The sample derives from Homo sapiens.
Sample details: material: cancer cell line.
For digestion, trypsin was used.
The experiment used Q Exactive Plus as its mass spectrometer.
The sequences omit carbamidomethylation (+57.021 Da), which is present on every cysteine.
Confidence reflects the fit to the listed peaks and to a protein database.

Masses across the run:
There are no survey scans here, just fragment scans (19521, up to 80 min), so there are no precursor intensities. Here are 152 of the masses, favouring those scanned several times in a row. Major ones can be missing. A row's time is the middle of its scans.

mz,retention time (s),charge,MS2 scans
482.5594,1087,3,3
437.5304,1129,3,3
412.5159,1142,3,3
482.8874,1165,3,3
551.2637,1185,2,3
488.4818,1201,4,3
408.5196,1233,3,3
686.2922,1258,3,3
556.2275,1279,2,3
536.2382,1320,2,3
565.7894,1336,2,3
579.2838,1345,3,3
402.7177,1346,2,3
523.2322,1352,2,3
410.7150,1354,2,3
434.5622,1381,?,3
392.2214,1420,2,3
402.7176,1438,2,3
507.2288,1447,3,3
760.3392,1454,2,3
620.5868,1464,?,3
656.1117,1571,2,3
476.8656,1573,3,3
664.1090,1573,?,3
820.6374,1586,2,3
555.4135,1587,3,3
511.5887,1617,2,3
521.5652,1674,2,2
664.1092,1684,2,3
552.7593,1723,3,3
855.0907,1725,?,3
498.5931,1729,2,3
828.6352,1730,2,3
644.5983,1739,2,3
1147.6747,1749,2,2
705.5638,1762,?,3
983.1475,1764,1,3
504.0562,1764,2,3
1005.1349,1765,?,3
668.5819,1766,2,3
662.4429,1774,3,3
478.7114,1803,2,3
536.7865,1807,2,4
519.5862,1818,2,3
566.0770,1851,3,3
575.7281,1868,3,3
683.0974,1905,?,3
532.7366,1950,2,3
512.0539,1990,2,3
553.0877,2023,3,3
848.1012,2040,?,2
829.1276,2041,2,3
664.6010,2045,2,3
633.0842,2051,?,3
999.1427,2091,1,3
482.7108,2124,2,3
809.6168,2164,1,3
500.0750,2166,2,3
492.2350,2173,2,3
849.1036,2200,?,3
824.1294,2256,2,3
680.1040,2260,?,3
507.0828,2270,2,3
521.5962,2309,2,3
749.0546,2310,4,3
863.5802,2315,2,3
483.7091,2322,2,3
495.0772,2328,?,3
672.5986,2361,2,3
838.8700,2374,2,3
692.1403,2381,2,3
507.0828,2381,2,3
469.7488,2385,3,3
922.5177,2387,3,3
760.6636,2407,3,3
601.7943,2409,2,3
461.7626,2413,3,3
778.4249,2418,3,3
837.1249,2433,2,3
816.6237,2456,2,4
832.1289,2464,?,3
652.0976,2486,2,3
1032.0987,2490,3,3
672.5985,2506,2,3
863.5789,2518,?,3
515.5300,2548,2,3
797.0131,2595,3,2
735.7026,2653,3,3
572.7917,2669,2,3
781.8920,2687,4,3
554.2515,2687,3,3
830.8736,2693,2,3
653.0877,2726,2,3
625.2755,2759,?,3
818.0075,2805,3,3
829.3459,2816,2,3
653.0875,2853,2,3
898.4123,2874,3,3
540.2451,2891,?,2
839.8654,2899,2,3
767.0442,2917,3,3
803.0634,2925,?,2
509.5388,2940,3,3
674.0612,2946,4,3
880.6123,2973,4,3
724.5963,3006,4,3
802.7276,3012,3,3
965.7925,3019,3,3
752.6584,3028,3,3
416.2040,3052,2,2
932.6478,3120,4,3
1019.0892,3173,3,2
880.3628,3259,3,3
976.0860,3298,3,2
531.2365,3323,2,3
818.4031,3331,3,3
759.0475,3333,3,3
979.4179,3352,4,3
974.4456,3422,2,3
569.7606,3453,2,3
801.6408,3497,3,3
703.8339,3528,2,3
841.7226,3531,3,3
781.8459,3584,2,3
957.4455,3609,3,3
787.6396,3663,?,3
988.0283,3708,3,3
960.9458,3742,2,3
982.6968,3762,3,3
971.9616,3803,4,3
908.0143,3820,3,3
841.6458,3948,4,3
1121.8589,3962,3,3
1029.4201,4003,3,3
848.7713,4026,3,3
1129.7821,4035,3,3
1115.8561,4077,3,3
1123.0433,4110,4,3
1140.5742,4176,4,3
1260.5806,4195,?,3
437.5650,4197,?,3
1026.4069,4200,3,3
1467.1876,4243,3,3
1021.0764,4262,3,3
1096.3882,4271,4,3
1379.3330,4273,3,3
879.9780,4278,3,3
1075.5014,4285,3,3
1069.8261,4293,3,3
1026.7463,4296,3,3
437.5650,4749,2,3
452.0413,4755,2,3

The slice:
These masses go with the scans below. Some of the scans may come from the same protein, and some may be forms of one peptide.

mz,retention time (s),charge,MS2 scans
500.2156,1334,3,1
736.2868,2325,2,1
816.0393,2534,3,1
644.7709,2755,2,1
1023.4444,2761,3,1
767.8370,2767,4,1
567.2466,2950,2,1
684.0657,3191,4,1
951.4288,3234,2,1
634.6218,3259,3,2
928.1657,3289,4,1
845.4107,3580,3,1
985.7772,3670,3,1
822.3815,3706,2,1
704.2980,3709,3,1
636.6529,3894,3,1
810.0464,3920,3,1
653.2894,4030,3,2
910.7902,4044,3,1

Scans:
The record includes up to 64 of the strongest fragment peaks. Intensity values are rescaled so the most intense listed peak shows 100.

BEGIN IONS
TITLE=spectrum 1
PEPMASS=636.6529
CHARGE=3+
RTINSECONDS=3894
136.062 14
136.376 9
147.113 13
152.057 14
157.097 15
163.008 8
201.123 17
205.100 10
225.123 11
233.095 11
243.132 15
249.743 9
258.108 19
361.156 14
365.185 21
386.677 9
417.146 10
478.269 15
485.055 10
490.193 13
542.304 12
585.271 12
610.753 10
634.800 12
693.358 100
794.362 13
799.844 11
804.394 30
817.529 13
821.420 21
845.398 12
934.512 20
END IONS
ID: TMQELEIELQSQLSMK, 0.99
Ions assigned: [(147.113, "y1"), (201.123, "int(LS)"), (205.100, "a2"), (225.123, "int(EL-H2O)"), (233.095, "b2"), (243.132, "int(EL)"), (258.108, "int(QE)"), (361.156, "b3"), (365.185, "y3"), (478.269, "y4"), (490.193, "b4"), (585.271, "b5-H2O"), (693.358, "y6"), (804.394, "y7-NH3"), (821.420, "y7"), (845.398, "b7"), (934.512, "y8")]

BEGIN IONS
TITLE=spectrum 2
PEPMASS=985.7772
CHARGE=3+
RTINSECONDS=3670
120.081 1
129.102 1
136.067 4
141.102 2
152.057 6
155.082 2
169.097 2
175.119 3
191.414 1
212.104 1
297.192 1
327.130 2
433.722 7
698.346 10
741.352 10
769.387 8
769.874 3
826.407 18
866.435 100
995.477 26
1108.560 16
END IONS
ID: LGPGGLDDRYS[Phospho]LVS[Phospho]EQLEPAATSTYR, 0.30; else LGPGGLDDRY[Phospho]SLVS[Phospho]EQLEPAATSTYR, 0.15; else LGPGGLDDRY[Phospho]S[Phospho]LVSEQLEPAATSTYR, 0.15
Ions assigned for the first candidate: [(141.102, "int(PA-CO)"), (155.082, "int(GP)"), (169.097, "int(PA)"), (175.119, "y1"), (212.104, "int(GPG)"), (433.722, "y8++"), (698.346, "y6"), (769.387, "y7"), (866.435, "y8"), (995.477, "y9"), (1108.560, "y10")]

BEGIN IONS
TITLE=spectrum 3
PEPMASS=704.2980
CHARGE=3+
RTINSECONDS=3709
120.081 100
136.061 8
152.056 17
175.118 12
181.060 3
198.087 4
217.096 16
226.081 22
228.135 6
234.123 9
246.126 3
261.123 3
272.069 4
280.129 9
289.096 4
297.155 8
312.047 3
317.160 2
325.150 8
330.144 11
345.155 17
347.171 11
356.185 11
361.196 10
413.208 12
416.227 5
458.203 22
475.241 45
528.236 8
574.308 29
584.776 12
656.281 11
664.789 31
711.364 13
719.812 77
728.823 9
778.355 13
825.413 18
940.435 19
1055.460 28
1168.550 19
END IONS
ID: [Acetyl]-AFS[Phospho]QVQCLDDNHVNWR, 0.99
Ions assigned: [(120.081, "imm(F)"), (175.118, "y1"), (228.135, "int(QV)"), (261.123, "b2"), (289.096, "int(QC)"), (330.144, "b3-H3PO4"), (356.185, "y5++"), (361.196, "y2"), (413.208, "y6++"), (458.203, "b4-H3PO4"), (475.241, "y3"), (528.236, "y8++"), (574.308, "y4"), (584.776, "y9++"), (656.281, "y10-NH3++"), (664.789, "y10++"), (711.364, "y5"), (719.812, "y11-H2O++"), (728.823, "y11++"), (778.355, "y12++"), (825.413, "y6"), (940.435, "y7"), (1055.460, "y8"), (1168.550, "y9")]

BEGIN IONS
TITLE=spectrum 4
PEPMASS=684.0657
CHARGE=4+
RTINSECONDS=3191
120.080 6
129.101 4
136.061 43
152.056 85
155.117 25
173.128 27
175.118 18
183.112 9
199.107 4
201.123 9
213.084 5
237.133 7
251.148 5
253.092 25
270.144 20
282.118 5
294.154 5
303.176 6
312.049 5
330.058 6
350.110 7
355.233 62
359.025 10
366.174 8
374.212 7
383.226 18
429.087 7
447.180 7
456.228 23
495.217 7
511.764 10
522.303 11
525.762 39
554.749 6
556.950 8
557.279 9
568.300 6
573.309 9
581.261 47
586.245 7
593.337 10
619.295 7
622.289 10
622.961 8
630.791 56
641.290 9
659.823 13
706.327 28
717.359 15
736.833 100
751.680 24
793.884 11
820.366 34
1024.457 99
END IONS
ID: SLS[Phospho]LSLADSGHLPDVHGFNSYGSHR, 0.45; else S[Phospho]LSLSLADSGHLPDVHGFNSYGSHR, 0.35; else SLSLSLADS[Phospho]GHLPDVHGFNSYGSHR, 0.05; else SLSLS[Phospho]LADSGHLPDVHGFNSYGSHR, 0.05
Ions assigned for the first candidate: [(120.080, "imm(F)"), (173.128, "a2"), (175.118, "y1"), (183.112, "b2-H2O"), (201.123, "b2"), (213.084, "int(PD)"), (237.133, "int(VH)"), (251.148, "int(HL)"), (270.144, "b3-H3PO4"), (282.118, "int(SGH)"), (294.154, "int(VHG)"), (350.110, "b3-H2O"), (383.226, "b4-H3PO4"), (456.228, "y4"), (525.762, "b11-H3PO4++"), (581.261, "y10++"), (619.295, "y5"), (622.289, "b12-H2O++"), (622.961, "y17+++"), (630.791, "y11++"), (706.327, "y6"), (736.833, "y13++"), (751.680, "y21+++"), (820.366, "y7"), (1024.457, "y9")]

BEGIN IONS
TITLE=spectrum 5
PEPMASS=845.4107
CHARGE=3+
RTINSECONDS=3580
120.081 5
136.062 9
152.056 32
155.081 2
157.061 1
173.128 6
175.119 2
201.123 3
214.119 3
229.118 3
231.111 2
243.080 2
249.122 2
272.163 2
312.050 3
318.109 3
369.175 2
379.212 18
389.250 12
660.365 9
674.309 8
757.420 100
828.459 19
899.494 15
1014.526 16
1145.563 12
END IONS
ID: EFSSQLAGQVNVEMDAAPGVDLTR, 0.90
Ions assigned: [(120.081, "imm(F)"), (155.081, "int(PG)"), (175.119, "y1"), (201.123, "int(VE-CO)"), (214.119, "int(VN)"), (229.118, "int(VE)"), (249.122, "a2"), (318.109, "int(MDA)"), (369.175, "int(PGVD)"), (379.212, "y7++"), (389.250, "y3"), (660.365, "y6"), (674.309, "b6-H2O"), (757.420, "y7"), (828.459, "y8"), (899.494, "y9"), (1014.526, "y10"), (1145.563, "y11")]

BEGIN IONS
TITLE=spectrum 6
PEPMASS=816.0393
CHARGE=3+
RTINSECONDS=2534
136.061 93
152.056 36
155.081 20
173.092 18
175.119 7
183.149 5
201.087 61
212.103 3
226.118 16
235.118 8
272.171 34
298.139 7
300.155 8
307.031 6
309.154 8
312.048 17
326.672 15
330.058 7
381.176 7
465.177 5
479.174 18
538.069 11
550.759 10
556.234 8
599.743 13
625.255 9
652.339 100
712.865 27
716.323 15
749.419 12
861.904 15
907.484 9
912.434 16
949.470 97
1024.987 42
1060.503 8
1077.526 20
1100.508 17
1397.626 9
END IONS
ID: AEVPGATGGDS[Phospho]PHLQPAEPPGEPR, 0.85
Ions assigned: [(155.081, "int(PG)"), (173.092, "a2"), (175.119, "y1"), (201.087, "b2"), (226.118, "int(QP)"), (235.118, "int(PH)"), (272.171, "y2"), (298.139, "int(PAE)"), (300.155, "b3"), (326.672, "y6++"), (381.176, "int(EPPG)"), (652.339, "y6"), (712.865, "y13++"), (716.323, "y21+++"), (861.904, "y17-H3PO4++"), (912.434, "y18-H3PO4++"), (949.470, "y9"), (1024.987, "y21-H3PO4++"), (1060.503, "y10-NH3"), (1077.526, "y10")]

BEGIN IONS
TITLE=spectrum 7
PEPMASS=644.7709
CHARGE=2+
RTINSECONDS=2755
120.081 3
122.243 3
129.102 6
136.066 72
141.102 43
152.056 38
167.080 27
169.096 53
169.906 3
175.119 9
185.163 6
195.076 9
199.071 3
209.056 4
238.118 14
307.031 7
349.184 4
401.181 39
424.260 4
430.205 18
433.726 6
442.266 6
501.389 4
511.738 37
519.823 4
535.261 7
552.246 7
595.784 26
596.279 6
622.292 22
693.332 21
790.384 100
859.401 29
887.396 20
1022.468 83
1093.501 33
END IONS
ID: PAYS[Phospho]PASWSSR, 0.99
Ions assigned: [(141.102, "a2"), (169.096, "b2"), (175.119, "y1"), (349.184, "y3"), (401.181, "b4-H3PO4"), (430.205, "y8-H3PO4++"), (511.738, "y9-H3PO4++"), (535.261, "y4"), (595.784, "precursor-H3PO4++"), (622.292, "y5"), (693.332, "y6"), (790.384, "y7"), (859.401, "y8-H3PO4"), (1022.468, "y9-H3PO4"), (1093.501, "y10-H3PO4")]

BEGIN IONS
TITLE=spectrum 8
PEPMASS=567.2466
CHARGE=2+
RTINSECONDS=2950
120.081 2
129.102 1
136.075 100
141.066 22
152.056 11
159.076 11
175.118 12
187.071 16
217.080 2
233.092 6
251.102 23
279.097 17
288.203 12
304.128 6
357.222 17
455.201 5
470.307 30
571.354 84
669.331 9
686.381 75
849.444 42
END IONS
ID: ADYDTLS[Phospho]LR, 0.99
Ions assigned: [(136.075, "imm(Y)"), (159.076, "a2"), (175.118, "y1"), (187.071, "b2"), (217.080, "int(DT)"), (251.102, "int(DY-CO)"), (279.097, "int(DY)"), (288.203, "y2"), (357.222, "y3-H3PO4"), (455.201, "y3"), (470.307, "y4-H3PO4"), (571.354, "y5-H3PO4"), (669.331, "y5"), (686.381, "y6-H3PO4"), (849.444, "y7-H3PO4")]

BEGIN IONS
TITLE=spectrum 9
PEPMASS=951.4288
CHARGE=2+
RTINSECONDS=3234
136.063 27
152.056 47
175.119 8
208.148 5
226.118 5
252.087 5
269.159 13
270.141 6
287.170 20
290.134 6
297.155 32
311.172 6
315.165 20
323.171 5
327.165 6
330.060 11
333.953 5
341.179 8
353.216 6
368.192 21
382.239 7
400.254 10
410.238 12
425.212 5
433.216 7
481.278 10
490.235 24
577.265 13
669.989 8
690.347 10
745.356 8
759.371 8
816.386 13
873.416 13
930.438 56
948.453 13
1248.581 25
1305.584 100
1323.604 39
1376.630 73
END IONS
ID: GGSLLAGGGGFGGGS[Phospho]LSGGGGSR, 0.98
Ions assigned: [(175.119, "y1"), (287.170, "a4"), (297.155, "b4-H2O"), (315.165, "b4"), (410.238, "b5-H2O"), (433.216, "y5"), (481.278, "b6-H2O"), (490.235, "y6"), (577.265, "y7"), (690.347, "y8"), (745.356, "y19-H3PO4++"), (759.371, "y9-H3PO4"), (816.386, "y10-H3PO4"), (873.416, "y11-H3PO4"), (930.438, "y12-H3PO4"), (1248.581, "y16-H3PO4"), (1305.584, "y17-H3PO4"), (1376.630, "y18-H3PO4")]

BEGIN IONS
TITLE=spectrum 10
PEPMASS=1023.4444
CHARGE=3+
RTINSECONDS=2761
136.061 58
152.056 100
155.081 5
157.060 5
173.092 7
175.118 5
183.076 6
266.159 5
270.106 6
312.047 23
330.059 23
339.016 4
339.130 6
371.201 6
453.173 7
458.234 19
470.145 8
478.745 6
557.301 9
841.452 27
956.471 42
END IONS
ID: EASSGGGGS[Phospho]SSNFHINVEESVDGQVVSSHK, 0.10; else EASSGGGGSS[Phospho]SNFHINVEESVDGQVVSSHK, 0.10; else EASSGGGGSSS[Phospho]NFHINVEESVDGQVVSSHK, 0.10; else EAS[Phospho]SGGGGSSSNFHINVEESVDGQVVSSHK, 0.10
Ions assigned for the first candidate: [(173.092, "a2"), (183.076, "b2-H2O"), (266.159, "y2-H2O"), (270.106, "b3-H2O"), (371.201, "y3"), (458.234, "y4"), (478.745, "y9++"), (557.301, "y5"), (841.452, "y8"), (956.471, "y9")]

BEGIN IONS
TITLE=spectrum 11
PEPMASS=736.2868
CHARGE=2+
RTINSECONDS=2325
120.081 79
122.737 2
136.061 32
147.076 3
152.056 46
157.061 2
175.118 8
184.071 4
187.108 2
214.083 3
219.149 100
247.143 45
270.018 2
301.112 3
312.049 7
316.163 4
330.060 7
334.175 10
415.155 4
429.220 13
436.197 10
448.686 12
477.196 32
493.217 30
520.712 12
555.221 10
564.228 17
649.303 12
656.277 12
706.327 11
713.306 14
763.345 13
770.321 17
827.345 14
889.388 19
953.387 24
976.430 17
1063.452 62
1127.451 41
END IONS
ID: FVSSGS[Phospho]GGGYGGGM[Oxidation]R, 0.99
Ions assigned: [(120.081, "imm(F)"), (175.118, "y1"), (187.108, "int(VS)"), (219.149, "a2"), (247.143, "b2"), (316.163, "b3-H2O"), (334.175, "b3"), (429.220, "y5-CH4SO"), (436.197, "y4"), (448.686, "y10-H3PO4++"), (477.196, "y11-H3PO4++"), (493.217, "y5"), (520.712, "y12-H3PO4++"), (564.228, "y13-H3PO4++"), (649.303, "y7-CH4SO"), (656.277, "y6"), (706.327, "y8-CH4SO"), (713.306, "y7"), (763.345, "y9-CH4SO"), (770.321, "y8"), (827.345, "y9"), (953.387, "y11-H3PO4"), (1127.451, "y13-H3PO4")]

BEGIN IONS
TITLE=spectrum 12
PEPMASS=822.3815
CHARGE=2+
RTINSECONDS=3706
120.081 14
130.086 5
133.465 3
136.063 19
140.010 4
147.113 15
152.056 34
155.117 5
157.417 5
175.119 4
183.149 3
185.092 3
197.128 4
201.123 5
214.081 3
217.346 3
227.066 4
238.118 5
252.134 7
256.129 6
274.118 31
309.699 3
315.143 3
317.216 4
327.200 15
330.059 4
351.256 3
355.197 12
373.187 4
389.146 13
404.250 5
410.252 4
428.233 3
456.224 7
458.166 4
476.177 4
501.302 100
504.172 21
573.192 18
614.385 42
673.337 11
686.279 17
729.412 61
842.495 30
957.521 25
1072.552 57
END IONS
ID: LSS[Phospho]GFDDIDLPSAVK, 0.98
Ions assigned: [(120.081, "imm(F)"), (130.086, "y1-NH3"), (147.113, "y1"), (185.092, "int(PS)"), (201.123, "b2"), (238.118, "int(PSA-H2O)"), (256.129, "int(PSA)"), (317.216, "y3"), (355.197, "int(PSAV)"), (404.250, "y4"), (501.302, "y5"), (614.385, "y6"), (673.337, "y13-H3PO4++"), (729.412, "y7"), (842.495, "y8"), (957.521, "y9"), (1072.552, "y10")]

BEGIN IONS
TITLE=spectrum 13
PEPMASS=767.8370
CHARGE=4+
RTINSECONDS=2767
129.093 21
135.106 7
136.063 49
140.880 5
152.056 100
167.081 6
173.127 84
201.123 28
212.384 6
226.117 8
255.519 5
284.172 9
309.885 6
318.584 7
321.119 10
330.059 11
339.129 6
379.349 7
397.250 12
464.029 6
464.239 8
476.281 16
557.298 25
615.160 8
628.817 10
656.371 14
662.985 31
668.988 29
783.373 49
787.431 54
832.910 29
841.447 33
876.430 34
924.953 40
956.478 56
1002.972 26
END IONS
ID: EASS[Phospho]GGGGSSSNFHINVEESVDGQVVSSHK, 0.15; else EAS[Phospho]SGGGGSSSNFHINVEESVDGQVVSSHK, 0.15; else EASSGGGGS[Phospho]SSNFHINVEESVDGQVVSSHK, 0.10; else EASSGGGGSS[Phospho]SNFHINVEESVDGQVVSSHK, 0.10
Ions assigned for the first candidate: [(284.172, "y2"), (557.298, "y5"), (656.371, "y6"), (841.447, "y8"), (956.478, "y9")]

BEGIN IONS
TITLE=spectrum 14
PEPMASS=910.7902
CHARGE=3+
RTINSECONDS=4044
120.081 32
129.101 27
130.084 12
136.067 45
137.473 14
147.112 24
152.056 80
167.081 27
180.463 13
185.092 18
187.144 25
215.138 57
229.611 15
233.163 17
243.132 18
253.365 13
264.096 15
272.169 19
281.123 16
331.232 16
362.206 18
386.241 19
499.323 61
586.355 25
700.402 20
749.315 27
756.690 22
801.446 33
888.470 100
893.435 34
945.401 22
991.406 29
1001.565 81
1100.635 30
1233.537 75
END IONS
ID: LPS[Phospho]QENELLENPSVVLSTNSPAALK, 0.85
Ions assigned: [(129.101, "y1-H2O"), (130.084, "y1-NH3"), (147.112, "y1"), (167.081, "int(PS-H2O)"), (185.092, "int(PS)"), (215.138, "int(EL-CO)"), (243.132, "int(EL)"), (331.232, "y3"), (499.323, "y5"), (586.355, "y6"), (700.402, "y7"), (801.446, "y8"), (888.470, "y9"), (893.435, "b8-H3PO4"), (991.406, "b8"), (1001.565, "y10"), (1100.635, "y11"), (1233.537, "b10")]

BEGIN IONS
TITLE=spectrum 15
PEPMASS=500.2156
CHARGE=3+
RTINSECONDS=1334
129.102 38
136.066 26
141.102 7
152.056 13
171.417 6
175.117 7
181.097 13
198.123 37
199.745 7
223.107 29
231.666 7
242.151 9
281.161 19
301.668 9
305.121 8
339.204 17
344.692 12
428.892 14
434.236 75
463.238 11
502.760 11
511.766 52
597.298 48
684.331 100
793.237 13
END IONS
ID: unknown

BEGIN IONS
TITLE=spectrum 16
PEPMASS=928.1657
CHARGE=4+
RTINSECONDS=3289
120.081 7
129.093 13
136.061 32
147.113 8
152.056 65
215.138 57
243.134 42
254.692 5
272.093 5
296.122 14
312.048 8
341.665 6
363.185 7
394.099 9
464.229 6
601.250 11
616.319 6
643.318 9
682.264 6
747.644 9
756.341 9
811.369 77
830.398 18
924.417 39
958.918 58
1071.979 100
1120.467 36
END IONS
ID: IEEDNLTYQHLLPES[Phospho]PEPSASHALSDYETSEK, 0.90
Ions assigned: [(147.113, "y1"), (215.138, "a2"), (243.134, "b2"), (363.185, "y3"), (394.099, "int(PES[Phospho])"), (601.250, "b5"), (747.644, "y20+++"), (756.341, "y6"), (811.369, "y15++"), (924.417, "y17++"), (1071.979, "y20-H3PO4++")]

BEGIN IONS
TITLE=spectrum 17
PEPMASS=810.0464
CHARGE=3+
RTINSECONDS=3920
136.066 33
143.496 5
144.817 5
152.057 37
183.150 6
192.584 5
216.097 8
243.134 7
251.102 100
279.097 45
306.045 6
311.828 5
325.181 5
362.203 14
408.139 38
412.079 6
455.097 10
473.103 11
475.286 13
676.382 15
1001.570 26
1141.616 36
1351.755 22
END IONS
ID: DYEIESQNPLAS[Phospho]PTNTLLGSAK, 0.85
Ions assigned: [(216.097, "int(SQ)"), (243.134, "int(EI)"), (251.102, "a2"), (279.097, "b2"), (362.203, "y4"), (408.139, "b3"), (475.286, "y5"), (676.382, "y14-H3PO4++"), (1141.616, "y12-H3PO4"), (1351.755, "y14-H3PO4")]

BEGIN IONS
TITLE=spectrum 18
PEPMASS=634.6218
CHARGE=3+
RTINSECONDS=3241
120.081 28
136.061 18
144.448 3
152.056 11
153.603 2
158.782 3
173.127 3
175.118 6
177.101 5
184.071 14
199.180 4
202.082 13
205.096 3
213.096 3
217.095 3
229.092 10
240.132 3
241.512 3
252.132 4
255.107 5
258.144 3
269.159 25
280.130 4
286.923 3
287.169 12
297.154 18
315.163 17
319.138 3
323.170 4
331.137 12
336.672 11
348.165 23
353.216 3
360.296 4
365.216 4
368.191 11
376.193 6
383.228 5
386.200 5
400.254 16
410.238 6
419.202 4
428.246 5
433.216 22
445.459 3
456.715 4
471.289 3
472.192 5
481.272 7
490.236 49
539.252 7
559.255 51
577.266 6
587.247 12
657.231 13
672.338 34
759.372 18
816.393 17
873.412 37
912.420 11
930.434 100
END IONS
Same neutral mass as scan 9, at another charge and at about the same time. A modification may sit on another residue here, which would move the fragments between the two sites. Recurring here: scan 9's b4, y1, y5 and y6.
ID: GGSLLAGGGGFGGGSLS[Phospho]GGGGSR, 0.99
Ions assigned: [(120.081, "imm(F)"), (175.118, "y1"), (177.101, "int(GF-CO)"), (184.071, "b3-H2O"), (202.082, "b3"), (205.096, "int(GF)"), (229.092, "int(GGGG)"), (240.132, "int(GSL-H2O)"), (258.144, "int(GSL)"), (280.130, "y7-H3PO4++"), (287.169, "a4"), (297.154, "b4-H2O"), (315.163, "b4"), (319.138, "int(GGGF)"), (336.672, "y8-H3PO4++"), (376.193, "y4"), (400.254, "a5"), (410.238, "b5-H2O"), (428.246, "b5"), (433.216, "y5"), (481.272, "b6-H2O"), (490.236, "y6"), (539.252, "y13-H3PO4++"), (559.255, "y7-H3PO4"), (657.231, "y7"), (672.338, "y8-H3PO4"), (759.372, "y9-H3PO4"), (816.393, "y10-H3PO4"), (873.412, "y11-H3PO4"), (930.434, "y12-H3PO4")]

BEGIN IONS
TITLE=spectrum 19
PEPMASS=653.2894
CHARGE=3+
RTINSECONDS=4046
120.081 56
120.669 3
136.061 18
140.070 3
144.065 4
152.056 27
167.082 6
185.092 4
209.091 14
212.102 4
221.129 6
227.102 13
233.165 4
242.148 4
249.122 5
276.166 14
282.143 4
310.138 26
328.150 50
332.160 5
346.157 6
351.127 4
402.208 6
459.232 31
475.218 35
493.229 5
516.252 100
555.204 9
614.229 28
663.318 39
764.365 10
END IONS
ID: [Acetyl]-TTTFLQTSSSTFGGGS[Phospho]TR, 0.90; else [Acetyl]-TTTFLQTSSSTFGGGST[Phospho]R, 0.10
Ions assigned for the first candidate: [(120.081, "imm(F)"), (144.065, "b1"), (221.129, "int(TF-CO)"), (227.102, "b2-H2O"), (242.148, "int(LQ)"), (249.122, "int(TF)"), (276.166, "y2"), (328.150, "b3-H2O"), (332.160, "y7-H3PO4++"), (346.157, "b3"), (402.208, "y4-H3PO4"), (459.232, "y5-H3PO4"), (475.218, "b4-H2O"), (493.229, "b4"), (516.252, "y6-H3PO4"), (614.229, "y6"), (663.318, "y7-H3PO4"), (764.365, "y8-H3PO4")]

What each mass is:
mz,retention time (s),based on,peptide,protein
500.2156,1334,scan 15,unlabelled,-
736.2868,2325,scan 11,FVSSGS[Phospho]GGGYGGGM[Oxidation]R,"KRT15 (or a close relative), a contaminant"
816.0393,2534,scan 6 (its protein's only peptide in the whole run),AEVPGATGGDS[Phospho]PHLQPAEPPGEPR,MYEF2 (rests on one peptide)
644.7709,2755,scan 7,PAYS[Phospho]PASWSSR,PKP3
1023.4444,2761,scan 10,EASSGGGGS[Phospho]SSNFHINVEESVDGQVVSSHK (only a guess),"KRT15 (or a close relative), a contaminant, if the peptide is right"
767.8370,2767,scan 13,EASS[Phospho]GGGGSSSNFHINVEESVDGQVVSSHK (only a guess),"KRT15 (or a close relative), a contaminant, if the peptide is right"
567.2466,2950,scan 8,ADYDTLS[Phospho]LR,PKP3
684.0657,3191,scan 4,SLS[Phospho]LSLADSGHLPDVHGFNSYGSHR (site uncertain),PKP3
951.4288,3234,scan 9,GGSLLAGGGGFGGGS[Phospho]LSGGGGSR,"KRT15 (or a close relative), a contaminant"
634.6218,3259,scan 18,GGSLLAGGGGFGGGSLS[Phospho]GGGGSR,"KRT15 (or a close relative), a contaminant"
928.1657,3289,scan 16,IEEDNLTYQHLLPES[Phospho]PEPSASHALSDYETSEK,CDK5RAP2
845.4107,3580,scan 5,EFSSQLAGQVNVEMDAAPGVDLTR,"KRT15 (or a close relative), a contaminant"
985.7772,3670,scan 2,LGPGGLDDRYS[Phospho]LVS[Phospho]EQLEPAATSTYR (only a guess),"PKP3, if the peptide is right"
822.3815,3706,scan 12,LSS[Phospho]GFDDIDLPSAVK,PKP3
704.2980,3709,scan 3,[Acetyl]-AFS[Phospho]QVQCLDDNHVNWR,FAM83G
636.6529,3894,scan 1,TMQELEIELQSQLSMK,"KRT15 (or a close relative), a contaminant"
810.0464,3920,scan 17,DYEIESQNPLAS[Phospho]PTNTLLGSAK,NUFIP2
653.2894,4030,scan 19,[Acetyl]-TTTFLQTSSSTFGGGS[Phospho]TR (site uncertain),"KRT15 (or a close relative), a contaminant"
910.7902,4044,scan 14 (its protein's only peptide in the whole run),LPS[Phospho]QENELLENPSVVLSTNSPAALK,ARHGEF26 (rests on one peptide)

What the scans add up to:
- Scans 1, 5, 9, 11, 18 and 19: 5 peptides of Keratin, type I cytoskeletal 15 (KRT15, P19012), a common contaminant. These scans cover residues 2-42, 51-65, 250-273 and 328-343 of its 456 residues. Scans 10 and 13 may belong here too.
- Scans 4, 7, 8 and 12: 4 peptides of Plakophilin-3 (PKP3, Q9Y446). These scans cover residues 112-122, 174-182, 283-307 and 312-326 of its 797 residues. Scan 2 may belong here too.